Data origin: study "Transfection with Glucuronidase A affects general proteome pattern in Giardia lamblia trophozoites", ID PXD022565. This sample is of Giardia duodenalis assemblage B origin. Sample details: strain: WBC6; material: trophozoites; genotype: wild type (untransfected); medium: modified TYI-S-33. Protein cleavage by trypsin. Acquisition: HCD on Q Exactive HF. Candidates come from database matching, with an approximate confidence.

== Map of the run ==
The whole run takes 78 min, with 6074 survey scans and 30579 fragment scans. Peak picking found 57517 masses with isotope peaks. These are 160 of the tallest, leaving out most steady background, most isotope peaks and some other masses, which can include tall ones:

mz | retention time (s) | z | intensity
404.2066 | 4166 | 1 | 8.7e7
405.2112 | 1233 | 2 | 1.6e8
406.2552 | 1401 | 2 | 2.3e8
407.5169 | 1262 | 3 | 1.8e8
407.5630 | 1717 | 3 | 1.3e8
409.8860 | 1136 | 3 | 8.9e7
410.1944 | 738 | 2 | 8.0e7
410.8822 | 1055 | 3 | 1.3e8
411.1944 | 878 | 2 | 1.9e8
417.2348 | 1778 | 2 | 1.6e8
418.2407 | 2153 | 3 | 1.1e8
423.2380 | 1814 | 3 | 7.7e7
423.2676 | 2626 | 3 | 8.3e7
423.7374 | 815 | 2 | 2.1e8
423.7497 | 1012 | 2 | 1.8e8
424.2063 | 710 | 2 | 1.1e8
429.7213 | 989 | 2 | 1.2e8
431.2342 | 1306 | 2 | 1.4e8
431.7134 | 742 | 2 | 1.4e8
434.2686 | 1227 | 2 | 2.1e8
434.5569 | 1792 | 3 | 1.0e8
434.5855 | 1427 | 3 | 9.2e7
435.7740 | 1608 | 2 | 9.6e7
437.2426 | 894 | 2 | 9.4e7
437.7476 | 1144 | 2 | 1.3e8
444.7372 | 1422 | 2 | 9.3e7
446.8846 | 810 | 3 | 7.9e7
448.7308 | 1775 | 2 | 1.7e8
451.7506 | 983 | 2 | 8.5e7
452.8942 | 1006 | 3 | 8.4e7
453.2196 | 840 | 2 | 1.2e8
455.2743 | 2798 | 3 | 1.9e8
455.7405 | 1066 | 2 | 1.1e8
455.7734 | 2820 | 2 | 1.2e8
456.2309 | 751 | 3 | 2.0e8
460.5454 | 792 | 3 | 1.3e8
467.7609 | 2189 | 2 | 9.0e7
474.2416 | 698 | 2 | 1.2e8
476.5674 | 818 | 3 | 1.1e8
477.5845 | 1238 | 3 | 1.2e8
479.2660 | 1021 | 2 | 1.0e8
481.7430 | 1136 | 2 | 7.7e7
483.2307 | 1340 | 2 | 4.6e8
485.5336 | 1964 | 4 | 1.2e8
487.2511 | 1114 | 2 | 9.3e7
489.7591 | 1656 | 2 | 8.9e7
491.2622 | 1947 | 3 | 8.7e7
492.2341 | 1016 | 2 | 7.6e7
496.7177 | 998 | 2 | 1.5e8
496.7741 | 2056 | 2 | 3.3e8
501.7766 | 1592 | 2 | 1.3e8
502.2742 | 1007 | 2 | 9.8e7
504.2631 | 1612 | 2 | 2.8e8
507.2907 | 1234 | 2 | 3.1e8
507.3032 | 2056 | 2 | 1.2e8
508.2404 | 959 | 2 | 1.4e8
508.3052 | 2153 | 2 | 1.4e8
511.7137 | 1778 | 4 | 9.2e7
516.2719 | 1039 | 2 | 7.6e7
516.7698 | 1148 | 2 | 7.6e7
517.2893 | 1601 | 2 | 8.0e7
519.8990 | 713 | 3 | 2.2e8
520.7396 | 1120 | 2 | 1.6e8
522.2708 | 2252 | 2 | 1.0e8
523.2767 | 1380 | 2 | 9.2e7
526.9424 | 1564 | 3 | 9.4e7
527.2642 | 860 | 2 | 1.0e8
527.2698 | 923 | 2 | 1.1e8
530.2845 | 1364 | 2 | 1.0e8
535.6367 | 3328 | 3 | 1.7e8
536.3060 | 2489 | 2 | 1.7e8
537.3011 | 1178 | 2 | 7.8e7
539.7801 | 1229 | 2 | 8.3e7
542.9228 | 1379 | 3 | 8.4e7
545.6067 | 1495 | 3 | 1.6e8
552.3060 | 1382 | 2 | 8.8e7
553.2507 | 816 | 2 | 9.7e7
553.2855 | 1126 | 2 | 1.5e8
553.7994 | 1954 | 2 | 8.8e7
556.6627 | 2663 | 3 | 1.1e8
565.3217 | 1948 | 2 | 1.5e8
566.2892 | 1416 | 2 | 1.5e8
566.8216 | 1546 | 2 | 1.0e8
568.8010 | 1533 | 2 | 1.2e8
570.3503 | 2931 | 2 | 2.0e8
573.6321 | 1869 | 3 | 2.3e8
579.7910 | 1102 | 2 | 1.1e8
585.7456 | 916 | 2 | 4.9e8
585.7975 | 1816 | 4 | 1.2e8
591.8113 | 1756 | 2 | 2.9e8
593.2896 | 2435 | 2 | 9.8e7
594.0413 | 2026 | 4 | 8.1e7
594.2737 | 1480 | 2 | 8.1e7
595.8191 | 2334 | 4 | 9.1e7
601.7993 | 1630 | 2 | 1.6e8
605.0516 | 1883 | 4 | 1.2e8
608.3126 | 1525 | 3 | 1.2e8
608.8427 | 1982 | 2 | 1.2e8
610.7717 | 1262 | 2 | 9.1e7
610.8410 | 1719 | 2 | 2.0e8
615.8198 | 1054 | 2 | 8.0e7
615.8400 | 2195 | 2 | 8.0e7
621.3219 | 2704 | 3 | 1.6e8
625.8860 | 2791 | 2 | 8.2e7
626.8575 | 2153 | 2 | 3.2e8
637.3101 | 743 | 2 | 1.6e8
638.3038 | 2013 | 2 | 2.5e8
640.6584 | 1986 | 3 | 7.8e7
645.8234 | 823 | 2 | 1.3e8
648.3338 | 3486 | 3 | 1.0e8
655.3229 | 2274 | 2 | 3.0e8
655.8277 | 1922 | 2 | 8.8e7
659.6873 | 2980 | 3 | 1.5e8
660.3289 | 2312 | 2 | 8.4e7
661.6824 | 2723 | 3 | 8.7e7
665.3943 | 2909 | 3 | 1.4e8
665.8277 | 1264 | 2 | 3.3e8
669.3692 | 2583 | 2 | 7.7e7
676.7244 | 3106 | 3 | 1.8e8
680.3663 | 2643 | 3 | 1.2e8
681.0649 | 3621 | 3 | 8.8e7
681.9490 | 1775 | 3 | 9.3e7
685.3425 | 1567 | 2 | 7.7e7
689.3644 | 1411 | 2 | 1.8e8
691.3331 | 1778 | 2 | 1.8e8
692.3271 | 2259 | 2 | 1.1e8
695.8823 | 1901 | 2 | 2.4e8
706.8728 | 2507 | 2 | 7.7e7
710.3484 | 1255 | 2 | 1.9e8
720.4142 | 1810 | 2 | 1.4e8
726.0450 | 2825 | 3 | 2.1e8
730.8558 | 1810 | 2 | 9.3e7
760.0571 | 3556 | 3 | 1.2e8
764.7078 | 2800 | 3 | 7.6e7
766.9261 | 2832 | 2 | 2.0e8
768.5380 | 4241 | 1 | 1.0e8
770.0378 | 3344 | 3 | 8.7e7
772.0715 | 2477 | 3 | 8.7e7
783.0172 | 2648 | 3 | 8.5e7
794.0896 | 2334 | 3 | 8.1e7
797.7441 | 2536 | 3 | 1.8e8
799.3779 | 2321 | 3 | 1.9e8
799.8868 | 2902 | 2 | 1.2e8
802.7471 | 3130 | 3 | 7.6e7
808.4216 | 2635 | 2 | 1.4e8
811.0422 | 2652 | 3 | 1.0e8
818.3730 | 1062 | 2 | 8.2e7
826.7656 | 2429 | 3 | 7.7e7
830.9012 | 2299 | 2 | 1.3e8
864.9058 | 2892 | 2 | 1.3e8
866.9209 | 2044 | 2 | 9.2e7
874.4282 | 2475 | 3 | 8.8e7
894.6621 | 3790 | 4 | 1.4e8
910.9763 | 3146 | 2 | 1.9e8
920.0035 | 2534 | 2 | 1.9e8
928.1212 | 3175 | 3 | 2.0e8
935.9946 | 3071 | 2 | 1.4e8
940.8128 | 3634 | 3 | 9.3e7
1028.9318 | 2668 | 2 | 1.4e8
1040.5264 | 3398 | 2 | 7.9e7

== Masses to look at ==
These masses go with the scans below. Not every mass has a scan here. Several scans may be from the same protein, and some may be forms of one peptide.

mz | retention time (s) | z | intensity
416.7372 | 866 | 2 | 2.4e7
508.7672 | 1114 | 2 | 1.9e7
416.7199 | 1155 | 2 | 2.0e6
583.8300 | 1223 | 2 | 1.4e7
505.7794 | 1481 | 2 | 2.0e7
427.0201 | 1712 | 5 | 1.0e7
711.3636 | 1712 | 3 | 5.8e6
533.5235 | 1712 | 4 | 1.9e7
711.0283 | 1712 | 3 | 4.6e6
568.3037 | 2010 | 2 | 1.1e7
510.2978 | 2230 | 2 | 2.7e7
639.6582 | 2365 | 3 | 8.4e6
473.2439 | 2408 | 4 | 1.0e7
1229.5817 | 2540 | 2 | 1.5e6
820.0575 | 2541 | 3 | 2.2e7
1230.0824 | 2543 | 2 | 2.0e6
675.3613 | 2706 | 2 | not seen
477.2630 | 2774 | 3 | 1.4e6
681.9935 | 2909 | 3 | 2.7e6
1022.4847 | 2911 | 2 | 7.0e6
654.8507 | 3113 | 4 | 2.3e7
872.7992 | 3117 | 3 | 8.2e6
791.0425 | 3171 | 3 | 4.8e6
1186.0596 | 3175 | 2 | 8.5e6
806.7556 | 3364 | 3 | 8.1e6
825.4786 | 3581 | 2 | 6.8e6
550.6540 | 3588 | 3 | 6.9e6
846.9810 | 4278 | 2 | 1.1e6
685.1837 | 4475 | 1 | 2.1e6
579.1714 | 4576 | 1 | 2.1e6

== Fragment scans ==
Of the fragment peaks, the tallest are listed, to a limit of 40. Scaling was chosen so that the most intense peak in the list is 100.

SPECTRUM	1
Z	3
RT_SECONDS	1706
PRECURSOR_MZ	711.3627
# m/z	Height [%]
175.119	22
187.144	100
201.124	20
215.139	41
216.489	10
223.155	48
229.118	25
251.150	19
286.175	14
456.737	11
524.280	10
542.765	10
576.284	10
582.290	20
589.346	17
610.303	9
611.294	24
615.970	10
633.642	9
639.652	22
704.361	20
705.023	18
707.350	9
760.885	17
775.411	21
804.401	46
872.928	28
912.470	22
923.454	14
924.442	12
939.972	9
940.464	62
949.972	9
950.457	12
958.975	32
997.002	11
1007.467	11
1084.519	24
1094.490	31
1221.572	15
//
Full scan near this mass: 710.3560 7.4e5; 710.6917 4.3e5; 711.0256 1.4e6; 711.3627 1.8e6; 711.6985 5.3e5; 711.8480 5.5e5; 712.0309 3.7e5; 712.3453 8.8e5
Match: TIATHSLSVHGDHADIMAVR picked at isotope +1 (prob. 0.99)
Peak labels:
- 175.119: y1
- 187.144: a2
- 201.124: internal SL
- 215.139: b2
- 229.118: internal DI
- 286.175: b3
- 456.737: y8++
- 524.280: b5
- 542.765: y10++
- 589.346: y5
- 610.303: b12++
- 611.294: y11++
- 615.970: y17+++
- 639.652: y18+++
- 705.023: precursor-H2O+++
- 760.885: y14++
- 775.411: y7
- 804.401: y15++
- 872.928: y16++
- 912.470: y8
- 923.454: y17++
- 949.972: y18-H2O++
- 950.457: y18-NH3++
- 958.975: y18++
- 1084.519: y10
- 1221.572: y11

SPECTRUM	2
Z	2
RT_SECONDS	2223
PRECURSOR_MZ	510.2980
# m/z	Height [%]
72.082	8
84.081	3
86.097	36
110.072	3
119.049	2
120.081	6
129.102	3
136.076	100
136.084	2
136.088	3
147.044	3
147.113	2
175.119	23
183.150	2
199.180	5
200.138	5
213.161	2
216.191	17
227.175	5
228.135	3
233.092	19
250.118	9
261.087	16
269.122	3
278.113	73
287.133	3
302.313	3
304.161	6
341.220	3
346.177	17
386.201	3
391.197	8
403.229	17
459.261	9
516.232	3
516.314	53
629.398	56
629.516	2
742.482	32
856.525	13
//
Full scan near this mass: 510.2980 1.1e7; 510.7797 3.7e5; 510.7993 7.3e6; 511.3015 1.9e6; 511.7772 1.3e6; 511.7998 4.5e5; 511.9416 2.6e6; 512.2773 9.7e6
Match: YNILLVER (prob. 0.99)
Peak labels:
- 72.082: immonium V
- 86.097: immonium L/I
- 136.076: immonium Y
- 175.119: y1
- 199.180: internal IL-CO
- 200.138: internal NI-CO
- 213.161: internal LV
- 227.175: internal IL
- 228.135: internal NI
- 250.118: a2
- 261.087: b2-NH3
- 278.113: b2
- 287.133: y2-NH3
- 304.161: y2
- 341.220: internal NIL
- 386.201: y3-NH3
- 391.197: b3
- 403.229: y3
- 516.314: y4
- 629.398: y5
- 742.482: y6
- 856.525: y7

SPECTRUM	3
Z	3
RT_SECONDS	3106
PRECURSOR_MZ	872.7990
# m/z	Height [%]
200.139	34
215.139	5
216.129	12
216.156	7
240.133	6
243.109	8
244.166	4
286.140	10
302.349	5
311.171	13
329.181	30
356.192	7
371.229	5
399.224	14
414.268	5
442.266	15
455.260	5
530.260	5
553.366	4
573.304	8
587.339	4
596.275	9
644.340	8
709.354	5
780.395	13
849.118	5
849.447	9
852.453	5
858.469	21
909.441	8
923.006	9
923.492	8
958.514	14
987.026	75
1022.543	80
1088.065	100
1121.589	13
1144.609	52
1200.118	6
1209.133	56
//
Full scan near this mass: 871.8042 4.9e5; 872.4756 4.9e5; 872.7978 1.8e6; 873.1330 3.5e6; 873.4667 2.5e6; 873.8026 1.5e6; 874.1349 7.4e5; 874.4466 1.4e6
Match: AKEIMAGAEPLRLDVIEALYSGNR (prob. 0.99)
Peak labels:
- 200.139: b2
- 311.171: b3-H2O
- 329.181: b3
- 371.229: internal KEI
- 414.268: a4
- 442.266: b4
- 573.304: b5
- 596.275: y5
- 644.340: b6
- 709.354: y6
- 780.395: y7
- 849.118: y23+++
- 849.447: y23+++ M+1
- 858.469: y15++
- 909.441: y8
- 923.006: y16++
- 958.514: y17++
- 987.026: y18++
- 1022.543: y9
- 1088.065: y20++
- 1121.589: y10
- 1144.609: y21++
- 1200.118: y22-H2O++
- 1209.133: y22++

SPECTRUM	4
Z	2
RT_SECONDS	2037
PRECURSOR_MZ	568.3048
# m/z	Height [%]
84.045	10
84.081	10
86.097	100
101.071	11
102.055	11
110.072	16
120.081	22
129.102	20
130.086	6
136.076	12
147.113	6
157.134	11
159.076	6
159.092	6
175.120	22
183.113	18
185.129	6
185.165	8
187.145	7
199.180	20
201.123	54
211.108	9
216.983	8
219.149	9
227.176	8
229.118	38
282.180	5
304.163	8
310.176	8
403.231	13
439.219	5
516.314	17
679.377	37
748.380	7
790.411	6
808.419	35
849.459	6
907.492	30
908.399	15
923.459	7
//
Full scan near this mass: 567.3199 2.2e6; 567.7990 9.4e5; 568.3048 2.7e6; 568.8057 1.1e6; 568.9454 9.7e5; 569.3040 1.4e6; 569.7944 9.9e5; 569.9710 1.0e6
Match: EVVEYLVER (prob. 0.99)
Peak labels:
- 84.045: immonium E-H2O
- 86.097: immonium L/I
- 102.055: a1
- 136.076: immonium Y
- 175.120: y1
- 201.123: a2
- 211.108: b2-H2O
- 229.118: b2
- 304.163: y2
- 310.176: b3-H2O
- 403.231: y3
- 439.219: b4-H2O
- 516.314: y4
- 679.377: y5
- 790.411: y6-H2O
- 808.419: y6
- 907.492: y7

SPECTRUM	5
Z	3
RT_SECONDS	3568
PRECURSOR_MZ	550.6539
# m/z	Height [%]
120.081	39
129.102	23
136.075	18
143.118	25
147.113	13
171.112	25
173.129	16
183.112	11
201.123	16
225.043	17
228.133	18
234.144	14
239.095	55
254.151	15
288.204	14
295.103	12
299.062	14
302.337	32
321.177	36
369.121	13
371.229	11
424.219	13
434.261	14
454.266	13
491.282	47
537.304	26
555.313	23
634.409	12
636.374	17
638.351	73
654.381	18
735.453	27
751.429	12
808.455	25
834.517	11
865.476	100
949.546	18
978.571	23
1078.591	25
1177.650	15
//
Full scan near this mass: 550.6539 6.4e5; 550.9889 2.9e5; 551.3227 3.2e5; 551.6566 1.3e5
Match: LSAVTTVIGGIFGLSSK (prob. 0.99)
Peak labels:
- 120.081: immonium F
- 129.102: y1-H2O
- 143.118: internal AV-CO
- 147.113: y1
- 171.112: internal AV
- 173.129: a2
- 183.112: b2-H2O
- 201.123: b2
- 228.133: internal IGG
- 234.144: y2
- 254.151: b3-H2O
- 321.177: y3
- 371.229: b4
- 434.261: y4
- 454.266: b5-H2O
- 491.282: y5
- 555.313: b6-H2O
- 638.351: y6
- 654.381: b7-H2O
- 751.429: y7
- 808.455: y8
- 865.476: y9

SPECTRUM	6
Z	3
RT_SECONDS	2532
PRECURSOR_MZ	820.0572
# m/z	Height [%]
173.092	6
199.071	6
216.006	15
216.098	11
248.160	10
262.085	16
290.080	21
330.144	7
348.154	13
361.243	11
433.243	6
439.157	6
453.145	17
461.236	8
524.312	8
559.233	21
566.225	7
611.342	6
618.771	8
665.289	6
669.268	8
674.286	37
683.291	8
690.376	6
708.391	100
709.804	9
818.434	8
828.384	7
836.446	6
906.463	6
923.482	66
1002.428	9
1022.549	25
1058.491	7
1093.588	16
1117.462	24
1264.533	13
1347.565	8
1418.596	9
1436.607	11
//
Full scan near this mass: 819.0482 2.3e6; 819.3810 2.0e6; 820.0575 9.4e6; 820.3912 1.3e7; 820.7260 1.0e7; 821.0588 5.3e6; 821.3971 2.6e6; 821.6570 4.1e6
Match: C[+57.0215]EYLIHDADFTAVSQPSYLTK (prob. 0.99)
Peak labels:
- 173.092: internal TA
- 216.098: internal SQ
- 248.160: y2
- 262.085: a2
- 290.080: b2
- 330.144: internal PSY-H2O
- 348.154: internal PSY
- 361.243: y3
- 439.157: internal HDAD
- 453.145: b3
- 461.236: internal PSYL
- 524.312: y4
- 559.233: b9++
- 566.225: b4
- 611.342: y5
- 674.286: b11-H2O++
- 683.291: b11++
- 690.376: y6-H2O
- 708.391: y6
- 709.804: b12-H2O++
- 818.434: y7-H2O
- 836.446: y7
- 906.463: y8-NH3
- 923.482: y8
- 1002.428: b8
- 1022.549: y9
- 1093.588: y10
- 1117.462: b9
- 1264.533: b10
- 1347.565: b11-H2O
- 1418.596: b12-H2O
- 1436.607: b12

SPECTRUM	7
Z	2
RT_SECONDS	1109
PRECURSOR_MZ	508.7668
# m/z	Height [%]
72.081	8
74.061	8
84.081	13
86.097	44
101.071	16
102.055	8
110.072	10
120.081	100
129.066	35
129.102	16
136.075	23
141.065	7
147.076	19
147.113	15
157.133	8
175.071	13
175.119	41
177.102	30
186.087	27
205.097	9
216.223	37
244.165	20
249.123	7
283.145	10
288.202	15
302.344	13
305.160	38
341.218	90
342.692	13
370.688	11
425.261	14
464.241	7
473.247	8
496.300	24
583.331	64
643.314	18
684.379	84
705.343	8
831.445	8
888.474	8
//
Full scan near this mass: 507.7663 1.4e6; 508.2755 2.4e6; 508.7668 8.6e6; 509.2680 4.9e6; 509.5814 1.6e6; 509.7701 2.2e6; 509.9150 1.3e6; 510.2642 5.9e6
Match: AGGFTSAHLR (prob. 0.99)
Peak labels:
- 74.061: immonium T
- 86.097: immonium L/I
- 101.071: a2
- 110.072: immonium H
- 120.081: immonium F
- 129.066: b2
- 175.119: y1
- 177.102: internal GF-CO
- 186.087: b3
- 205.097: internal GF
- 249.123: internal FT
- 288.202: y2
- 342.692: y6++
- 425.261: y3
- 464.241: y9-H2O++
- 473.247: y9++
- 496.300: y4
- 583.331: y5
- 684.379: y6
- 831.445: y7
- 888.474: y8

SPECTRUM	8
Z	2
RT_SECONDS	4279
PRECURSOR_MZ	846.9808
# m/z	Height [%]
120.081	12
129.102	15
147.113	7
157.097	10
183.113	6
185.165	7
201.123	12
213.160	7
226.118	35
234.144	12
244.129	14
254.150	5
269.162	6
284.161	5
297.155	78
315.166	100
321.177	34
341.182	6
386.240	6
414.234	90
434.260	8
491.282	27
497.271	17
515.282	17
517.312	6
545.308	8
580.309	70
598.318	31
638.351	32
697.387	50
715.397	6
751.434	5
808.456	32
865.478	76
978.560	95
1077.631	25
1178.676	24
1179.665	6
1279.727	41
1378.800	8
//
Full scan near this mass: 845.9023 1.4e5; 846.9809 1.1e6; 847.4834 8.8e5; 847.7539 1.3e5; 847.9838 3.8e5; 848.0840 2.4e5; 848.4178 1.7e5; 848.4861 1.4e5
Against scan 5, this peptide measures about 43.01 Da heavier. The peaks in common include scan 5's y2, y3, y4, y5, y6, y7, y8 and y9. Moved by the same mass: scan 5's b2 to 244.129, b4 to 414.234.
Match: [+43.0058]-LSAVTTVIGGIFGLSSK (prob. 0.90)
Peak labels:
- 120.081: immonium F
- 129.102: a1
- 147.113: y1
- 157.097: b1
- 183.113: internal VT-H2O
- 185.165: internal VI-CO
- 201.123: internal VT
- 213.160: internal VI
- 226.118: b2-H2O
- 234.144: y2
- 244.129: b2
- 297.155: b3-H2O
- 315.166: b3
- 321.177: y3
- 386.240: a4
- 414.234: b4
- 434.260: y4
- 491.282: y5
- 497.271: b5-H2O
- 515.282: b5
- 598.318: b6-H2O
- 638.351: y6
- 697.387: b7-H2O
- 715.397: b7
- 751.434: y7
- 808.456: y8
- 865.478: y9
- 978.560: y10
- 1077.631: y11
- 1178.676: y12
- 1279.727: y13
- 1378.800: y14

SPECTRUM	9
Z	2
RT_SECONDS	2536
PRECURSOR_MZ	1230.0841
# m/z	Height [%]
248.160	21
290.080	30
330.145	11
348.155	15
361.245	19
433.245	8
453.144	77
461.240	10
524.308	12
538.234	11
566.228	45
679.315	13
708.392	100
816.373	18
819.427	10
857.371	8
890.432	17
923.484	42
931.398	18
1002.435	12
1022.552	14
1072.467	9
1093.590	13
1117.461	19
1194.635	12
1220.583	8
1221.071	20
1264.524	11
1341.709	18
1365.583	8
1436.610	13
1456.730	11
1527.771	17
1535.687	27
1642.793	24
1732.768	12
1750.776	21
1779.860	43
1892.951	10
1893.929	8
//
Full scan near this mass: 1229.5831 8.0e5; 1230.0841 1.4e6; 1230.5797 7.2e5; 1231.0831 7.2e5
Match: C[+57.0215]EYLIHDADFTAVSQPSYLTK picked at isotope +1 (prob. 0.99)
Peak labels:
- 248.160: y2
- 290.080: b2
- 330.145: internal PSY-H2O
- 348.155: internal PSY
- 361.245: y3
- 453.144: b3
- 461.240: internal PSYL
- 524.308: y4
- 538.234: a4
- 566.228: b4
- 679.315: b5
- 708.392: y6
- 816.373: b6
- 819.427: y7-NH3
- 890.432: y16++
- 923.484: y8
- 931.398: b7
- 1002.435: b8
- 1022.552: y9
- 1093.590: y10
- 1117.461: b9
- 1194.635: y11
- 1220.583: precursor-H2O++
- 1221.071: precursor-NH3++
- 1264.524: b10
- 1341.709: y12
- 1365.583: b11
- 1436.610: b12
- 1456.730: y13
- 1527.771: y14
- 1535.687: b13
- 1642.793: y15
- 1732.768: b15-H2O
- 1750.776: b15
- 1779.860: y16
- 1892.951: y17

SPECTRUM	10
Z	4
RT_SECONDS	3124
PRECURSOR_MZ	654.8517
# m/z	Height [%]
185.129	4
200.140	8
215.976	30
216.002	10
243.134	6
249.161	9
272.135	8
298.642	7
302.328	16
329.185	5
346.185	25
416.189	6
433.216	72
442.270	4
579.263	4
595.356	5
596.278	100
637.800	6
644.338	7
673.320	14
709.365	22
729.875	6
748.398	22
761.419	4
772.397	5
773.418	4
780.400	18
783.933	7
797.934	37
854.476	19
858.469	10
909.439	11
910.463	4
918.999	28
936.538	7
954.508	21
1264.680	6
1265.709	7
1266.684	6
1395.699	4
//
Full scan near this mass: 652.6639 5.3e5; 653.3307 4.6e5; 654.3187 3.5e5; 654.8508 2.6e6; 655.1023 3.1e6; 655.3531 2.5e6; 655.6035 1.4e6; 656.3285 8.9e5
Same neutral mass as scan 3, at another charge and at about the same time. Recurring here: scan 3's b3, b4, b6, y5, y6, y7, y8 and y15++.
Match: AKEIMAGAEPLRLDVIEALYSGNR (prob. 0.99)
Peak labels:
- 185.129: internal AL
- 200.140: b2
- 243.134: internal EI
- 272.135: y2-NH3
- 298.642: y5++
- 329.185: b3
- 346.185: y3
- 416.189: y4-NH3
- 433.216: y4
- 442.270: b4
- 595.356: internal PLRLD
- 596.278: y5
- 644.338: b6
- 709.365: y6
- 748.398: b14++
- 772.397: b8
- 780.400: y7
- 797.934: b15++
- 854.476: b16++
- 858.469: y15++
- 909.439: y8
- 918.999: b17++
- 954.508: b18++
- 1264.680: y23-NH3++

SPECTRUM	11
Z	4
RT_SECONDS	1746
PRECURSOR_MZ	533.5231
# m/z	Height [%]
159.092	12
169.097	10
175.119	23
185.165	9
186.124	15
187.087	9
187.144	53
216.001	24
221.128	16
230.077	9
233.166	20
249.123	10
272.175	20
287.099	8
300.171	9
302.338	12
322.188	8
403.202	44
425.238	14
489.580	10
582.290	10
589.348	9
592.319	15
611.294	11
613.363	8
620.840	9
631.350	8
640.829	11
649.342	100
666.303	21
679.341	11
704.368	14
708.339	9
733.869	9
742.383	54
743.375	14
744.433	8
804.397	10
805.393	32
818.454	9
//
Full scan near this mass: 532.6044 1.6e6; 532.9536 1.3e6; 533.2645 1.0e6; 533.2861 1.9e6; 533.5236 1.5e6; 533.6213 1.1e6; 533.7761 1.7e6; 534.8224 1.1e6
Match: TIATHSLSVHGDHADIMAVR (prob. 0.90)
Peak labels:
- 175.119: y1
- 187.144: a2
- 582.290: y16+++
- 589.348: y5
- 611.294: y11++
- 704.368: y6
- 804.397: y15++

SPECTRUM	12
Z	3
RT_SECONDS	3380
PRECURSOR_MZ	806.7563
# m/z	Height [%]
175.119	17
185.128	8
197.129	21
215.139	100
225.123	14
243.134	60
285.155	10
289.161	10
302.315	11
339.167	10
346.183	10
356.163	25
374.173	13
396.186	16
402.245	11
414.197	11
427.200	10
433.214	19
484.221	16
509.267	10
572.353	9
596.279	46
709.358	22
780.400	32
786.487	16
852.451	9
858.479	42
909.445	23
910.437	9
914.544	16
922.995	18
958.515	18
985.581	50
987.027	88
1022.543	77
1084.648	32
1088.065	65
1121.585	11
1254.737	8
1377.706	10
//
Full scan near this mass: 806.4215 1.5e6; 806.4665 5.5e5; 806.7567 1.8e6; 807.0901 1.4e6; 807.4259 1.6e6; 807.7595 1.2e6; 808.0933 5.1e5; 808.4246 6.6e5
Match: EIMAGAEPLRLDVIEALYSGNR picked at isotope +1 (prob. 0.99)
Peak labels:
- 175.119: y1
- 185.128: internal AL
- 215.139: a2
- 225.123: b2-H2O
- 243.134: b2
- 289.161: y2
- 346.183: y3
- 356.163: b3-H2O
- 374.173: b3
- 427.200: b4-H2O
- 433.214: y4
- 484.221: b5-H2O
- 596.279: y5
- 709.358: y6
- 780.400: y7
- 858.479: y15++
- 909.445: y8
- 922.995: y16++
- 958.515: y17++
- 987.027: y18++
- 1088.065: y20++
- 1121.585: y10
- 1377.706: b13-H2O

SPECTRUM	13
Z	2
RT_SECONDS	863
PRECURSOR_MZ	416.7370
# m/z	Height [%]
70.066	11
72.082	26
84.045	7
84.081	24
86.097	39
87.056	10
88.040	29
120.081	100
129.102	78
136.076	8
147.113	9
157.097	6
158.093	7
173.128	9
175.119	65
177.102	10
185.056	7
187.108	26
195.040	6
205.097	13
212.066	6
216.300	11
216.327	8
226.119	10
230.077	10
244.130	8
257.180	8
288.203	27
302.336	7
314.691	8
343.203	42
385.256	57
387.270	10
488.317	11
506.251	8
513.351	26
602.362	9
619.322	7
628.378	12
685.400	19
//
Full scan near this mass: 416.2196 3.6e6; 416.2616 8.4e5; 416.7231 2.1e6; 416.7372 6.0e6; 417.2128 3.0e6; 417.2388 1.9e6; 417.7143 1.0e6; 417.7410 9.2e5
Match: FGDKPIR (prob. 0.99)
Peak labels:
- 70.066: immonium P
- 84.081: immonium K-NH3
- 86.097: immonium L/I
- 88.040: immonium D
- 120.081: immonium F
- 158.093: y1-NH3
- 175.119: y1
- 177.102: a2
- 205.097: b2
- 244.130: internal DK
- 257.180: y4++
- 288.203: y2
- 314.691: y5++
- 343.203: y6++
- 385.256: y3
- 513.351: y4
- 628.378: y5
- 685.400: y6

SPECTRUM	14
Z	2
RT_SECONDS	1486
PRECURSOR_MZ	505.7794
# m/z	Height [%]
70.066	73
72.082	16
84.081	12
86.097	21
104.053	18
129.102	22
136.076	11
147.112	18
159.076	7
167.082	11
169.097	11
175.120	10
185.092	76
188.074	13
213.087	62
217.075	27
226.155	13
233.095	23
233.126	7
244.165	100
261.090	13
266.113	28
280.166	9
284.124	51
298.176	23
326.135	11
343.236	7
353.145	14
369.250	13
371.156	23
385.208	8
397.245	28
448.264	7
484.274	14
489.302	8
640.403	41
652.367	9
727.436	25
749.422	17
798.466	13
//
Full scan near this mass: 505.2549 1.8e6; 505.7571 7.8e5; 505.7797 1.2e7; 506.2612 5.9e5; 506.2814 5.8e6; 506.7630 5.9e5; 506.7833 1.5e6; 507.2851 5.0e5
Match: DPASPSLVPK (prob. 0.99)
Peak labels:
- 70.066: immonium P
- 72.082: immonium V
- 84.081: immonium K-NH3
- 86.097: immonium L/I
- 129.102: y1-H2O
- 147.112: y1
- 159.076: internal AS
- 169.097: internal PA
- 185.092: a2
- 213.087: b2
- 226.155: y2-H2O
- 244.165: y2
- 266.113: b3-H2O
- 280.166: internal PSL-H2O
- 284.124: b3
- 298.176: internal PSL
- 343.236: y3
- 353.145: b4-H2O
- 371.156: b4
- 385.208: internal SPSL
- 397.245: internal PSLV
- 448.264: y9++
- 640.403: y6
- 727.436: y7
- 798.466: y8

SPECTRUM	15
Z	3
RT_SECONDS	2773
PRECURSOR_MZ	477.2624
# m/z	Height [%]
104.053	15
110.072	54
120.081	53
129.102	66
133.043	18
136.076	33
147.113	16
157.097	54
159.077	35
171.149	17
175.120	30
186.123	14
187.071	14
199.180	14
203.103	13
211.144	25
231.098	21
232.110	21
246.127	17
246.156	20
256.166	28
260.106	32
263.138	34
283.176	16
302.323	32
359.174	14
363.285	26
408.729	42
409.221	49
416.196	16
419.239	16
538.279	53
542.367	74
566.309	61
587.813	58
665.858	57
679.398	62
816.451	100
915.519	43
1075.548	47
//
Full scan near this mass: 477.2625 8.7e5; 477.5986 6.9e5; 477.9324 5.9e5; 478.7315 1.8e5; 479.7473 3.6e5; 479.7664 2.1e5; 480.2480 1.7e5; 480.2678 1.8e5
Match: VGVVC[+57.0215]VHLFRPF (prob. 0.99)
Peak labels:
- 110.072: immonium H
- 120.081: immonium F
- 129.102: a2
- 133.043: immonium C(cam)
- 157.097: b2
- 232.110: internal VC[+57.0215]-CO
- 256.166: b3
- 260.106: internal VC[+57.0215]
- 263.138: y2
- 359.174: internal VVC[+57.0215]
- 408.729: y6++
- 416.196: internal GVVC[+57.0215]
- 419.239: y3
- 538.279: y8++
- 566.309: y4
- 587.813: y9++
- 665.858: y11++
- 679.398: y5
- 816.451: y6
- 915.519: y7
- 1075.548: y8

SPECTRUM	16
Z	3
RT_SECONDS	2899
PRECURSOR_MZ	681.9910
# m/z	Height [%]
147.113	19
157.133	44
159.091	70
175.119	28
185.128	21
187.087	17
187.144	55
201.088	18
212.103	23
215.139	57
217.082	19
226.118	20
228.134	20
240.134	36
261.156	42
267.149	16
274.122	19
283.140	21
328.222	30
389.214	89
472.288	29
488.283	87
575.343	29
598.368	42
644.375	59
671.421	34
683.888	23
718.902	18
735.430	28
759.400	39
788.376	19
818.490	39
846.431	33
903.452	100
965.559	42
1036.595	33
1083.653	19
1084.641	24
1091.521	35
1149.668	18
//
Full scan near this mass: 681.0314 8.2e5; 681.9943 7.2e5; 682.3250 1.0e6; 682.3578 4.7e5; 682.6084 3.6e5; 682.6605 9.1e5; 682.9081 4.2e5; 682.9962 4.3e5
Match: GTVQC[+57.0215]LFFGMGSDGVVGANK (prob. 0.90)
Peak labels:
- 147.113: y1
- 228.134: internal VGA
- 240.134: b3-H2O
- 261.156: y2
- 389.214: y4
- 488.283: y5
- 644.375: y7
- 759.400: y8
- 788.376: b7-H2O
- 846.431: y9
- 903.452: y10
- 1091.521: y12
Further peaks fit a co-eluting peptide: TLLAFFAKPSLR (2+), giving y1 175.119, b2 215.139, b3 328.222, y4 472.288, y6 671.421, y7 818.490, y8 965.559, y9 1036.595

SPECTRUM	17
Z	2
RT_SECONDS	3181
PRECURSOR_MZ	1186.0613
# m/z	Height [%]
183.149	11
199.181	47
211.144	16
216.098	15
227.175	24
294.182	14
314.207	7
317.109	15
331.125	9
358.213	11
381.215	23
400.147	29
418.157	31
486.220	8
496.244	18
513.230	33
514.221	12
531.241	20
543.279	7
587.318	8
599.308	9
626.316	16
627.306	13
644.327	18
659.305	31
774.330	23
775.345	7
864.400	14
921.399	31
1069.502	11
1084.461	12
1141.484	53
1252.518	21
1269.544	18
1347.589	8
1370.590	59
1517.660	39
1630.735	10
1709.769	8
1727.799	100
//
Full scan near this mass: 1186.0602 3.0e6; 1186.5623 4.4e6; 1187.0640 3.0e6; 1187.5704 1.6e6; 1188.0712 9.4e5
Match: IISDNTPLFTQGYFDYDSFK (prob. 0.99)
Peak labels:
- 183.149: internal PL-CO
- 199.181: a2
- 211.144: internal PL
- 216.098: internal NT
- 227.175: b2
- 294.182: y2
- 314.207: b3
- 317.109: internal SDN
- 331.125: internal DNT
- 358.213: internal PLF
- 381.215: y3
- 418.157: internal SDNT
- 496.244: y4
- 543.279: b5
- 587.318: internal PLFTQ
- 626.316: b6-H2O
- 644.327: b6
- 659.305: y5
- 774.330: y6
- 864.400: y14++
- 921.399: y7
- 1084.461: y8
- 1141.484: y9
- 1252.518: y10-NH3
- 1269.544: y10
- 1370.590: y11
- 1517.660: y12
- 1630.735: y13
- 1727.799: y14

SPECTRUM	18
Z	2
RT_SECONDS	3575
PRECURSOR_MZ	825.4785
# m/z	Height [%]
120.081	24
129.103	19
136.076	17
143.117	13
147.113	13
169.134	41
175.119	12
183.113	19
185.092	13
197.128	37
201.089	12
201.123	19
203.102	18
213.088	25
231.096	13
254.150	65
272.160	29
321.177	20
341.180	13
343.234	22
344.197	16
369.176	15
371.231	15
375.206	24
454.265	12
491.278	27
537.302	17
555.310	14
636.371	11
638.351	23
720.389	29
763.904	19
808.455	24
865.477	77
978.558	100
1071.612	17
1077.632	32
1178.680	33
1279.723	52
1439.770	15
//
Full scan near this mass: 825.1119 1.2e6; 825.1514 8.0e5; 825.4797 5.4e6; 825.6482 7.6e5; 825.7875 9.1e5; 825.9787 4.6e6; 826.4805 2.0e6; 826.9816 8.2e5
The same neutral mass as scan 5, in a different charge state and at about the same time. Shared peaks include that scan's b2, b4, y1, y3, y5, y6, y8 and y9.
Match: LSAVTTVIGGIFGLSSK (prob. 0.99)
Peak labels:
- 120.081: immonium F
- 129.103: y1-H2O
- 147.113: y1
- 183.113: b2-H2O
- 185.092: internal TT-H2O
- 201.123: b2
- 203.102: internal TT
- 254.150: b3-H2O
- 272.160: b3
- 321.177: y3
- 343.234: a4
- 371.231: b4
- 454.265: b5-H2O
- 491.278: y5
- 555.310: b6-H2O
- 638.351: y6
- 808.455: y8
- 865.477: y9
- 978.558: y10
- 1077.632: y11
- 1178.680: y12
- 1279.723: y13

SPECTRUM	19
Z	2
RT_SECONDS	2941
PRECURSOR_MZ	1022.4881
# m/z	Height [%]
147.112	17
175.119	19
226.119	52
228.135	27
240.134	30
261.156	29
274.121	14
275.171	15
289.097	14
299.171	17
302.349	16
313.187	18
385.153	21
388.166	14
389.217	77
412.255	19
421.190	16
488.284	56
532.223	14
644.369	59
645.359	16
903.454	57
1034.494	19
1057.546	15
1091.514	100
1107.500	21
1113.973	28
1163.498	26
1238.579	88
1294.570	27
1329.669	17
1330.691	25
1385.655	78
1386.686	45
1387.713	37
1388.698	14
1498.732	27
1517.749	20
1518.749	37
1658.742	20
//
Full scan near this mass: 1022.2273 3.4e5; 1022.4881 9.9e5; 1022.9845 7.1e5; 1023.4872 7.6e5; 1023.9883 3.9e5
The same neutral mass as scan 16, in a different charge state. Shared peaks include that scan's y1, y2, y4, y5, y7, y10 and y12.
Match: GTVQC[+57.0215]LFFGMGSDGVVGANK (prob. 0.99)
Peak labels:
- 147.112: y1
- 228.135: internal VQ
- 240.134: b3-H2O
- 261.156: y2
- 274.121: internal C[+57.0215]L
- 289.097: internal QC[+57.0215]
- 313.187: internal GVVG
- 388.166: internal VQC[+57.0215]
- 389.217: y4
- 421.190: internal C[+57.0215]LF
- 488.284: y5
- 644.369: y7
- 903.454: y10
- 1034.494: y11
- 1091.514: y12
- 1238.579: y13
- 1385.655: y14
- 1498.732: y15
- 1658.742: y16

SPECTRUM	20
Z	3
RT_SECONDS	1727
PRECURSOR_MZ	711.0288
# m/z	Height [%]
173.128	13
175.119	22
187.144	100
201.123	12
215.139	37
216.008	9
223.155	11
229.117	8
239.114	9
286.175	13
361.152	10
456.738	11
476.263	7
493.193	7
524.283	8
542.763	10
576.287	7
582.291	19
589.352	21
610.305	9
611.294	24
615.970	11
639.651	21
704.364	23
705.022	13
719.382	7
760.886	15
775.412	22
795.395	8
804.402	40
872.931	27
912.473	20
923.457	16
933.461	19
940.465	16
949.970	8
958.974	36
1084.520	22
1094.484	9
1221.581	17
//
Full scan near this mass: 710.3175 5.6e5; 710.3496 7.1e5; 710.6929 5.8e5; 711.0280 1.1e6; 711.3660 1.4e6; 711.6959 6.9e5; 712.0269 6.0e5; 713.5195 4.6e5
Same neutral mass as scan 11, at another charge and at about the same time. Recurring here: scan 11's y1, y5, y11++ and y15++.
Match: TIATHSLSVHGDHADIMAVR (prob. 0.99)
Peak labels:
- 173.128: internal SL-CO
- 175.119: y1
- 187.144: a2
- 201.123: internal SL
- 215.139: b2
- 229.117: internal DI
- 239.114: internal TH
- 286.175: b3
- 456.738: y8++
- 476.263: y4
- 524.283: b5
- 542.763: y10++
- 589.352: y5
- 610.305: b12++
- 611.294: y11++
- 615.970: y17+++
- 639.651: y18+++
- 705.022: precursor-H2O+++
- 760.886: y14++
- 775.412: y7
- 795.395: y15-H2O++
- 804.402: y15++
- 872.931: y16++
- 912.473: y8
- 923.457: y17++
- 949.970: y18-H2O++
- 958.974: y18++
- 1084.520: y10
- 1221.581: y11

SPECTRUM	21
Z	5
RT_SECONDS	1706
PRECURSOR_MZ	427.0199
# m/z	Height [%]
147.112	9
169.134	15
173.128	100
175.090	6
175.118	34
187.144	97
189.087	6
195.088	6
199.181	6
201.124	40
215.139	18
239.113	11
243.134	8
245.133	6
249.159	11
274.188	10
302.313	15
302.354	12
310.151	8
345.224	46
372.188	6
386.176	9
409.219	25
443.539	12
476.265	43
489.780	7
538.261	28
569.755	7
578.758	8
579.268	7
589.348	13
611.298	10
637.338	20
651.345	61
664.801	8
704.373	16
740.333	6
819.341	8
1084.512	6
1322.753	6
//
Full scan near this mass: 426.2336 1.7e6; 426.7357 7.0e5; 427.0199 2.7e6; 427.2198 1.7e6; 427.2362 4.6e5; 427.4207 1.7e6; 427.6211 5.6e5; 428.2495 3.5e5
The same neutral mass as scan 11, in a different charge state. The peaks in common include scan 11's y1, y5, y6 and y11++.
Match: TIATHSLSVHGDHADIMAVR (prob. 0.90)
Peak labels:
- 175.118: y1
- 187.144: a2
- 215.139: b2
- 274.188: y2
- 310.151: internal ATH
- 345.224: y3
- 476.265: y4
- 589.348: y5
- 611.298: y11++
- 704.373: y6
- 1084.512: y10

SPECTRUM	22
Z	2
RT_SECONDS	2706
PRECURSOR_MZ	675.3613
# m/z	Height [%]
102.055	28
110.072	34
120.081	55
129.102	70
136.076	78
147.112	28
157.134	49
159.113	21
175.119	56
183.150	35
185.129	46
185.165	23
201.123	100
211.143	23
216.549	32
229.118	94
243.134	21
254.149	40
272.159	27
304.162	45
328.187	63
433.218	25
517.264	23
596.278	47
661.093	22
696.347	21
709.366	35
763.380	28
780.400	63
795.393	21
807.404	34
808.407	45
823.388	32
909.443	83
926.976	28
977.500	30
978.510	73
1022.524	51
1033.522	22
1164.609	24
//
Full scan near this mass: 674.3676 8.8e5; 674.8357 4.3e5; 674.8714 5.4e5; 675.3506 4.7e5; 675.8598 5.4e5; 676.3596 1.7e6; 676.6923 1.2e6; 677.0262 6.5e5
Relative to scan 3, the neutral mass is about 1266.67 Da lighter. Shared peaks include that scan's y5, y6, y7, y8 and y9.
Match: LDVIEALYSGNR (prob. 0.90)
Peak labels:
- 102.055: immonium E
- 136.076: immonium Y
- 157.134: internal AL-CO
- 175.119: y1
- 185.129: internal AL
- 201.123: a2
- 229.118: b2
- 243.134: internal IE
- 328.187: b3
- 433.218: y4
- 596.278: y5
- 709.366: y6
- 763.380: y7-NH3
- 780.400: y7
- 909.443: y8
- 1022.524: y9

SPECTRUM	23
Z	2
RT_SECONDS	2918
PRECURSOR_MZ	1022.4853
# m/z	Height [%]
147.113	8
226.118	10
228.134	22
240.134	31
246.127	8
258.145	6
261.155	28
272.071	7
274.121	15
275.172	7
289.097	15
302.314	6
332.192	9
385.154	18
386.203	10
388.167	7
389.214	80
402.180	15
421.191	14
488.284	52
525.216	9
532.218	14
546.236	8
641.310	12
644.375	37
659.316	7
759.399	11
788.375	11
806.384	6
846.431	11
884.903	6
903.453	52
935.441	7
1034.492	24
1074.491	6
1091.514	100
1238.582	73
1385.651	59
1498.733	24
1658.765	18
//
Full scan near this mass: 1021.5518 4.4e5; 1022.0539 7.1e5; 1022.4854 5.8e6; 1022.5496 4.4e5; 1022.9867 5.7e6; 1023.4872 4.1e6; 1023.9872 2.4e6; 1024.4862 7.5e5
Same neutral mass as scan 16, at another charge and at about the same time. Shared peaks include that scan's y2, y4, y5, y7, y8, y9, y10 and y12.
Match: GTVQC[+57.0215]LFFGMGSDGVVGANK (prob. 0.99)
Peak labels:
- 147.113: y1
- 228.134: internal VQ
- 240.134: b3-H2O
- 246.127: internal C[+57.0215]L-CO
- 258.145: b3
- 261.155: y2
- 274.121: internal C[+57.0215]L
- 289.097: internal QC[+57.0215]
- 332.192: y3
- 386.203: b4
- 388.167: internal VQC[+57.0215]
- 389.214: y4
- 402.180: internal QC[+57.0215]L
- 421.191: internal C[+57.0215]LF
- 488.284: y5
- 546.236: b5
- 641.310: b6-H2O
- 644.375: y7
- 659.316: b6
- 759.399: y8
- 788.375: b7-H2O
- 806.384: b7
- 846.431: y9
- 884.903: y17-H2O++
- 903.453: y10
- 935.441: b8-H2O
- 1034.492: y11
- 1074.491: y12-NH3
- 1091.514: y12
- 1238.582: y13
- 1385.651: y14
- 1498.733: y15
- 1658.765: y16

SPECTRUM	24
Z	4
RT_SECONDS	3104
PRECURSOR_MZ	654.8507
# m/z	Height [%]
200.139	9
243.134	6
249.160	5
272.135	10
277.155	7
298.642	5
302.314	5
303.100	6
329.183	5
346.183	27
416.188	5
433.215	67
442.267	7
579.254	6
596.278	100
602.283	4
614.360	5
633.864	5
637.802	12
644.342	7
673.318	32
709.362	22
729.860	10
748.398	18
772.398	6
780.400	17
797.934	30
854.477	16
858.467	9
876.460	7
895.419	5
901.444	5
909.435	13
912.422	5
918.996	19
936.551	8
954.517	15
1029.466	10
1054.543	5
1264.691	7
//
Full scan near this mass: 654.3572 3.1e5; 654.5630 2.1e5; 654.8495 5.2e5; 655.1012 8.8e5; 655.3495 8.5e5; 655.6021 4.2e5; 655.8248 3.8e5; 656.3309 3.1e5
The same neutral mass as scan 3, in a different charge state and at about the same time. Shared peaks include that scan's b3, b4, b6, y5, y6, y7, y8 and y15++.
Match: AKEIMAGAEPLRLDVIEALYSGNR (prob. 0.99)
Peak labels:
- 200.139: b2
- 243.134: internal EI
- 249.160: internal LY-CO
- 272.135: y2-NH3
- 277.155: internal LY
- 298.642: y5++
- 329.183: b3
- 346.183: y3
- 416.188: y4-NH3
- 433.215: y4
- 442.267: b4
- 579.254: y5-NH3
- 596.278: y5
- 644.342: b6
- 709.362: y6
- 748.398: b14++
- 772.398: b8
- 780.400: y7
- 797.934: b15++
- 854.477: b16++
- 858.467: y15++
- 901.444: b9
- 909.435: y8
- 918.996: b17++
- 954.517: b18++

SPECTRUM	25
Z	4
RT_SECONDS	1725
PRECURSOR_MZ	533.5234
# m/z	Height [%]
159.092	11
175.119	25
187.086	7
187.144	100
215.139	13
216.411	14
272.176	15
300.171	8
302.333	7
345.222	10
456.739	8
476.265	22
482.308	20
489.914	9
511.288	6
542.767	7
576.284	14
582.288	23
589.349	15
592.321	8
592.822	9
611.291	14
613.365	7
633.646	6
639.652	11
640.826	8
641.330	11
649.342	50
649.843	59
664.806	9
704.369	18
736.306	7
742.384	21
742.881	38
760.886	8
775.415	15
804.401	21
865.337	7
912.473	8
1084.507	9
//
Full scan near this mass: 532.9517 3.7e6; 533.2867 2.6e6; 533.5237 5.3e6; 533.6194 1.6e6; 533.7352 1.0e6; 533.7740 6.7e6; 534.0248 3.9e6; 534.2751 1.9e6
The same neutral mass as scan 20, at another charge and at about the same time. Recurring here: that scan's y7, y8, y8++, y10++, y11++, y14++, y15++ and y18+++.
Match: TIATHSLSVHGDHADIMAVR (prob. 0.99)
Peak labels:
- 175.119: y1
- 187.144: a2
- 215.139: b2
- 345.222: y3
- 456.739: y8++
- 476.265: y4
- 542.767: y10++
- 582.288: y16+++
- 589.349: y5
- 611.291: y11++
- 639.652: y18+++
- 704.369: y6
- 760.886: y14++
- 775.415: y7
- 804.401: y15++
- 912.473: y8

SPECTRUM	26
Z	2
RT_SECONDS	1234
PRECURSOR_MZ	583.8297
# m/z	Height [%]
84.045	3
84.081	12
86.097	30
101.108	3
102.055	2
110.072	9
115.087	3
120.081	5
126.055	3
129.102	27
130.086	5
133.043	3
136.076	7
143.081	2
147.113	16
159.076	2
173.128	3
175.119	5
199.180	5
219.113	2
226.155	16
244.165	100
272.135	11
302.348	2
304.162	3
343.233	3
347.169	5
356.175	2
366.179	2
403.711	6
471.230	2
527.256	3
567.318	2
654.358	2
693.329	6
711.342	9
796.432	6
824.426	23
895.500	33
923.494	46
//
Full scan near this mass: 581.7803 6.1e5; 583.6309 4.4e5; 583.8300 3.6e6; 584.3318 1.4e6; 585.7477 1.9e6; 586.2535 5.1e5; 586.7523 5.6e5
Compared with scan 14, this peptide measures about 156.10 Da heavier. Recurring here: that scan's y1, y2 and y3. Shifted by that mass: scan 14's b4 to 527.256 (b5 here).
Match: RDPASPSLVPK (prob. 0.99)
Peak labels:
- 84.081: immonium K-NH3
- 86.097: immonium L/I
- 101.108: immonium K
- 129.102: y1-H2O
- 130.086: y1-NH3
- 147.113: y1
- 159.076: internal AS
- 226.155: y2-H2O
- 244.165: y2
- 272.135: b2
- 343.233: y3
- 347.169: b7-H2O++
- 356.175: b7++
- 403.711: b8-H2O++
- 527.256: b5
- 693.329: b7-H2O
- 711.342: b7
- 796.432: a8
- 824.426: b8
- 895.500: a9
- 923.494: b9

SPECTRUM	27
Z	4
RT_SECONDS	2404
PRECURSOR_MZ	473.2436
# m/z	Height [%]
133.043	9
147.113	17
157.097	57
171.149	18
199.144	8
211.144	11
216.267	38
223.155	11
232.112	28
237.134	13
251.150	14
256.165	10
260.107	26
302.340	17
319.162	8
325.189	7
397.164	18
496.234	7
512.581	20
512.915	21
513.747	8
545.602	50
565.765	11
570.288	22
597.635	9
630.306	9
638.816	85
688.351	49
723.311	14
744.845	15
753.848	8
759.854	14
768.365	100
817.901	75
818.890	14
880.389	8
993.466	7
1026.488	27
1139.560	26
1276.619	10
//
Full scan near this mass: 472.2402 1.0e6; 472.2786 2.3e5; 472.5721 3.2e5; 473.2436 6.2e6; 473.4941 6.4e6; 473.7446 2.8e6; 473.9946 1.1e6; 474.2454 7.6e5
Compared with scan 15, this peptide measures about 460.18 Da heavier. Recurring here: that scan's b2 and b3. Moved by the same mass, divided by the ion's charge: scan 15's y2 to 723.311 (y6 here), y4 to 1026.488 (y8 here), y5 to 1139.560 (y9 here), y6 to 1276.619 (y10 here), y6++ to 638.816 (y10++ here).
Match: VGVVC[+57.0215]VHLFRPFC[+57.0215]GDK (prob. 0.99)
Peak labels:
- 133.043: immonium C(cam)
- 147.113: y1
- 157.097: b2
- 171.149: internal VV-CO
- 199.144: internal VV
- 223.155: internal HL-CO
- 232.112: internal VC[+57.0215]-CO
- 237.134: internal VH
- 251.150: internal HL
- 256.165: b3
- 260.107: internal VC[+57.0215]
- 319.162: y3
- 397.164: internal C[+57.0215]VH
- 496.234: internal VC[+57.0215]VH
- 512.581: y12+++
- 512.915: y12+++ M+1
- 513.747: y8++
- 545.602: y13+++
- 570.288: y9++
- 597.635: y15+++
- 630.306: y10-NH3++
- 638.816: y10++
- 688.351: y11++
- 723.311: y6
- 759.854: y12-NH3++
- 768.365: y12++
- 817.901: y13++
- 1026.488: y8
- 1139.560: y9
- 1276.619: y10

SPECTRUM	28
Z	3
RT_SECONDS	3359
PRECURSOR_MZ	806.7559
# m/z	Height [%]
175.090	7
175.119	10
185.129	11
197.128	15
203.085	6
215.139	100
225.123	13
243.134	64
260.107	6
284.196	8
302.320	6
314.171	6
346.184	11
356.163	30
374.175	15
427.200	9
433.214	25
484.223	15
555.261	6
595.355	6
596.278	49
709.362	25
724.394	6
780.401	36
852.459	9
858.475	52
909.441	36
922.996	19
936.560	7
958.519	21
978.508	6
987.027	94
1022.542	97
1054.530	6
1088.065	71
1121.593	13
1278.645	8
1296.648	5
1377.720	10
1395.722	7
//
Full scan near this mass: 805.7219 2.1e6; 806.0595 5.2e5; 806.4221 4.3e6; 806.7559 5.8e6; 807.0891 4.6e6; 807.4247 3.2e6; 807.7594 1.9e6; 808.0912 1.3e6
Match: EIMAGAEPLRLDVIEALYSGNR picked at isotope +1 (prob. 0.99)
Peak labels:
- 175.090: internal MA-CO
- 175.119: y1
- 185.129: internal AL
- 203.085: internal MA
- 215.139: a2
- 225.123: b2-H2O
- 243.134: b2
- 260.107: internal MAG
- 314.171: internal IEA
- 346.184: y3
- 356.163: b3-H2O
- 374.175: b3
- 427.200: b4-H2O
- 433.214: y4
- 484.223: b5-H2O
- 555.261: b6-H2O
- 595.355: internal PLRLD
- 596.278: y5
- 709.362: y6
- 780.401: y7
- 858.475: y15++
- 909.441: y8
- 922.996: y16++
- 958.519: y17++
- 978.508: y18-NH3++
- 987.027: y18++
- 1088.065: y20++
- 1121.593: y10
- 1278.645: b12-H2O
- 1377.720: b13-H2O
- 1395.722: b13

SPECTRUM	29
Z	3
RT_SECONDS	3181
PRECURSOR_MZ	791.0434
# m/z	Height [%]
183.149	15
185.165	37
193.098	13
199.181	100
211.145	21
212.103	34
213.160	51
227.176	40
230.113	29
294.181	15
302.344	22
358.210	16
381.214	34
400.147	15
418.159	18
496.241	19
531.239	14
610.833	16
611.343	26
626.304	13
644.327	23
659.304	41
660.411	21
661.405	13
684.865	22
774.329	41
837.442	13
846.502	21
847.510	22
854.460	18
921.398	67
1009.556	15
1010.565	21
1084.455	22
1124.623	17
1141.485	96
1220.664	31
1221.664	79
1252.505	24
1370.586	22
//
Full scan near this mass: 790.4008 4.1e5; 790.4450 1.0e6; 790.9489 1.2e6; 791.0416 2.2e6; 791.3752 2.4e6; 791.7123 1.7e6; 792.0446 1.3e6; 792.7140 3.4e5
Same neutral mass as scan 17, at another charge and at about the same time. Shared peaks include that scan's y3, y4, y5, y6, y7, y8, y9 and y11.
Match: IISDNTPLFTQGYFDYDSFK (prob. 0.99)
Peak labels:
- 183.149: internal PL-CO
- 199.181: a2
- 211.145: internal PL
- 212.103: internal TQ-H2O
- 227.176: b2
- 230.113: internal TQ
- 294.181: y2
- 358.210: internal PLF
- 381.214: y3
- 418.159: internal SDNT
- 496.241: y4
- 644.327: b6
- 659.304: y5
- 774.329: y6
- 837.442: b8-NH3
- 854.460: b8
- 921.398: y7
- 1084.455: y8
- 1141.485: y9
- 1252.505: y10-NH3
- 1370.586: y11

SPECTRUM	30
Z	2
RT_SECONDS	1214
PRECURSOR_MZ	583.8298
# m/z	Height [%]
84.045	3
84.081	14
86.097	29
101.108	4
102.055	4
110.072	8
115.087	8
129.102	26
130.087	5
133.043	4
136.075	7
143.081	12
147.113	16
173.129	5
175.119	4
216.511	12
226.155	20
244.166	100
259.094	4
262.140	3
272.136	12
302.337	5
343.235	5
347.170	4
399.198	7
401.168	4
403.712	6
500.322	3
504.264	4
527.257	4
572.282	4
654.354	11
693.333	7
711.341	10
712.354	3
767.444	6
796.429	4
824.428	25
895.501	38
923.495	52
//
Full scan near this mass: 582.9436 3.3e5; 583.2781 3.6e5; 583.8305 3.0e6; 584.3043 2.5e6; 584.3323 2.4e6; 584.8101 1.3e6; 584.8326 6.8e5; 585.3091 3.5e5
The same precursor as scan 26 and at about the same time. Recurring here: scan 26's b2, b5, b7, b8, b9, y1, y2 and y3.
Match: RDPASPSLVPK (prob. 0.99)
Peak labels:
- 84.081: immonium K-NH3
- 86.097: immonium L/I
- 101.108: immonium K
- 129.102: y1-H2O
- 130.087: y1-NH3
- 147.113: y1
- 226.155: y2-H2O
- 244.166: y2
- 272.136: b2
- 343.235: y3
- 347.170: b7-H2O++
- 403.712: b8-H2O++
- 527.257: b5
- 693.333: b7-H2O
- 711.341: b7
- 796.429: a8
- 824.428: b8
- 895.501: a9
- 923.495: b9

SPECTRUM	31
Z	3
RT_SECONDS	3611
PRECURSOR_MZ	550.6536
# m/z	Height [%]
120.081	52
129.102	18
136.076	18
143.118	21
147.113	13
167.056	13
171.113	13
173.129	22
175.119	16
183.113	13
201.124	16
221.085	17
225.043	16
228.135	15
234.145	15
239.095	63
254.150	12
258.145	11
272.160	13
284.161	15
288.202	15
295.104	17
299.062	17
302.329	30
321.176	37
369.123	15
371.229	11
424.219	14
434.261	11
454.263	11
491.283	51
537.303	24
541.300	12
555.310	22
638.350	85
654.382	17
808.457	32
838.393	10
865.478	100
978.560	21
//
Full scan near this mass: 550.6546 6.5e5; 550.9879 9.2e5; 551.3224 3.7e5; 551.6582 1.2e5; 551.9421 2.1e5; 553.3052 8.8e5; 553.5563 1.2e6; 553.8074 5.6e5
Same precursor as scan 5. Recurring here: that scan's y1, y2, y3, y4, y5, y6, y8 and y9.
Match: LSAVTTVIGGIFGLSSK (prob. 0.99)
Peak labels:
- 120.081: immonium F
- 129.102: y1-H2O
- 143.118: internal AV-CO
- 147.113: y1
- 171.113: internal AV
- 173.129: a2
- 183.113: b2-H2O
- 201.124: b2
- 228.135: internal IGG
- 234.145: y2
- 254.150: b3-H2O
- 258.145: internal SAV
- 272.160: b3
- 321.176: y3
- 371.229: b4
- 434.261: y4
- 454.263: b5-H2O
- 491.283: y5
- 555.310: b6-H2O
- 638.350: y6
- 654.382: b7-H2O
- 808.457: y8
- 865.478: y9
- 978.560: y10

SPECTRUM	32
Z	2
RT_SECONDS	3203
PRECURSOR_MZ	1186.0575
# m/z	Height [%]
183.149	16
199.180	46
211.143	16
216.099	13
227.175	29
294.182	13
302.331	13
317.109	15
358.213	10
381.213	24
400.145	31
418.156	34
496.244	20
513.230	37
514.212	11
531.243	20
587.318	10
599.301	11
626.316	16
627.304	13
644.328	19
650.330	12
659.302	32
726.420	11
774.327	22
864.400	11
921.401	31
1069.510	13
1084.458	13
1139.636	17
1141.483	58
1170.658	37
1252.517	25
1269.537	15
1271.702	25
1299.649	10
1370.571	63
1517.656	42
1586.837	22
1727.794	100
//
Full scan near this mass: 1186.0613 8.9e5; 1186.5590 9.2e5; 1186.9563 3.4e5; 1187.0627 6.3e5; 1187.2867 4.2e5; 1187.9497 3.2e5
The same precursor as scan 17 and at about the same time. Recurring here: that scan's y7, y8, y9, y10, y11, y12, y14 and y14++.
Match: IISDNTPLFTQGYFDYDSFK (prob. 0.99)
Peak labels:
- 183.149: internal PL-CO
- 199.180: a2
- 211.143: internal PL
- 216.099: internal NT
- 227.175: b2
- 294.182: y2
- 317.109: internal SDN
- 358.213: internal PLF
- 381.213: y3
- 418.156: internal SDNT
- 496.244: y4
- 587.318: internal PLFTQ
- 626.316: b6-H2O
- 627.304: b6-NH3
- 644.328: b6
- 659.302: y5
- 774.327: y6
- 864.400: y14++
- 921.401: y7
- 1084.458: y8
- 1141.483: y9
- 1252.517: y10-NH3
- 1269.537: y10
- 1370.571: y11
- 1517.656: y12
- 1727.794: y14

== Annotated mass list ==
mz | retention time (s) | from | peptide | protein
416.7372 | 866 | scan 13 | FGDKPIR | Pyruvate dehydrogenase (Ferredoxin/flavodoxin-dependent) (A0A132NY12)
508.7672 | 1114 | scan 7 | AGGFTSAHLR | Pyruvate dehydrogenase (Ferredoxin/flavodoxin-dependent) (A0A132NY12)
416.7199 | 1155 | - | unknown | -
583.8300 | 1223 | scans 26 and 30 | RDPASPSLVPK | Pyruvate dehydrogenase (Ferredoxin/flavodoxin-dependent) (A0A132NY12)
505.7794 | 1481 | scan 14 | DPASPSLVPK | Pyruvate dehydrogenase (Ferredoxin/flavodoxin-dependent) (A0A132NY12)
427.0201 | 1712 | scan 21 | TIATHSLSVHGDHADIMAVR | Pyruvate dehydrogenase (Ferredoxin/flavodoxin-dependent) (A0A132NY12)
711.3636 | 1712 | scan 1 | TIATHSLSVHGDHADIMAVR picked at isotope +1 | Pyruvate dehydrogenase (Ferredoxin/flavodoxin-dependent) (A0A132NY12)
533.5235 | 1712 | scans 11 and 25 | TIATHSLSVHGDHADIMAVR | Pyruvate dehydrogenase (Ferredoxin/flavodoxin-dependent) (A0A132NY12)
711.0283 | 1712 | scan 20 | TIATHSLSVHGDHADIMAVR | Pyruvate dehydrogenase (Ferredoxin/flavodoxin-dependent) (A0A132NY12)
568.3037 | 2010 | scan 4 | EVVEYLVER | Pyruvate dehydrogenase (Ferredoxin/flavodoxin-dependent) (A0A132NY12)
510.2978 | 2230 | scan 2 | YNILLVER | Pyruvate dehydrogenase (Ferredoxin/flavodoxin-dependent) (A0A132NY12)
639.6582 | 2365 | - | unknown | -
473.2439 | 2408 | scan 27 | VGVVC[+57.0215]VHLFRPFC[+57.0215]GDK | Pyruvate dehydrogenase (Ferredoxin/flavodoxin-dependent) (A0A132NY12)
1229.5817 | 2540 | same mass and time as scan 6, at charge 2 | C[+57.0215]EYLIHDADFTAVSQPSYLTK | Pyruvate dehydrogenase (Ferredoxin/flavodoxin-dependent) (A0A132NY12)
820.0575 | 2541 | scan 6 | C[+57.0215]EYLIHDADFTAVSQPSYLTK | Pyruvate dehydrogenase (Ferredoxin/flavodoxin-dependent) (A0A132NY12)
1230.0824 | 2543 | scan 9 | C[+57.0215]EYLIHDADFTAVSQPSYLTK picked at isotope +1 | Pyruvate dehydrogenase (Ferredoxin/flavodoxin-dependent) (A0A132NY12)
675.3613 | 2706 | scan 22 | LDVIEALYSGNR | Pyruvate dehydrogenase (Ferredoxin/flavodoxin-dependent) (A0A132NY12)
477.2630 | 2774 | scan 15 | VGVVC[+57.0215]VHLFRPF | Pyruvate dehydrogenase (Ferredoxin/flavodoxin-dependent) (A0A132NY12)
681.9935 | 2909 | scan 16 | GTVQC[+57.0215]LFFGMGSDGVVGANK | Pyruvate dehydrogenase (Ferredoxin/flavodoxin-dependent) (A0A132NY12)
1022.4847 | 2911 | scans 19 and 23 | GTVQC[+57.0215]LFFGMGSDGVVGANK | Pyruvate dehydrogenase (Ferredoxin/flavodoxin-dependent) (A0A132NY12)
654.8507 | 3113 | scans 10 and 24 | AKEIMAGAEPLRLDVIEALYSGNR | Pyruvate dehydrogenase (Ferredoxin/flavodoxin-dependent) (A0A132NY12)
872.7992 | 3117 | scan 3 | AKEIMAGAEPLRLDVIEALYSGNR | Pyruvate dehydrogenase (Ferredoxin/flavodoxin-dependent) (A0A132NY12)
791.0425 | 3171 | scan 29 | IISDNTPLFTQGYFDYDSFK | Pyruvate dehydrogenase (Ferredoxin/flavodoxin-dependent) (A0A132NY12)
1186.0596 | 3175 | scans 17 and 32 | IISDNTPLFTQGYFDYDSFK | Pyruvate dehydrogenase (Ferredoxin/flavodoxin-dependent) (A0A132NY12)
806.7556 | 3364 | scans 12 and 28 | EIMAGAEPLRLDVIEALYSGNR picked at isotope +1 | Pyruvate dehydrogenase (Ferredoxin/flavodoxin-dependent) (A0A132NY12)
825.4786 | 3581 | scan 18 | LSAVTTVIGGIFGLSSK | Pyruvate dehydrogenase (Ferredoxin/flavodoxin-dependent) (A0A132NY12)
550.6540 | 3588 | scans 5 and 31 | LSAVTTVIGGIFGLSSK | Pyruvate dehydrogenase (Ferredoxin/flavodoxin-dependent) (A0A132NY12)
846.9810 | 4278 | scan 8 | [+43.0058]-LSAVTTVIGGIFGLSSK | Pyruvate dehydrogenase (Ferredoxin/flavodoxin-dependent) (A0A132NY12)
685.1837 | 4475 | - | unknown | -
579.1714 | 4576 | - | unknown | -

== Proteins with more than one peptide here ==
- Scans 1, 2, 3, 4, 5, 6, 7, 8, 9, 10, 11, 12, 13, 14, 15, 16, 17, 18, 19, 20, 21, 22, 23, 24, 25, 26, 27, 28, 29, 30, 31 and 32: 16 peptides of Pyruvate dehydrogenase (Ferredoxin/flavodoxin-dependent) (QR46_1014, A0A132NY12). These scans cover residues 115-134, 285-293, 297-312, 330-370, 408-438 and 443-508 of its 1199 residues.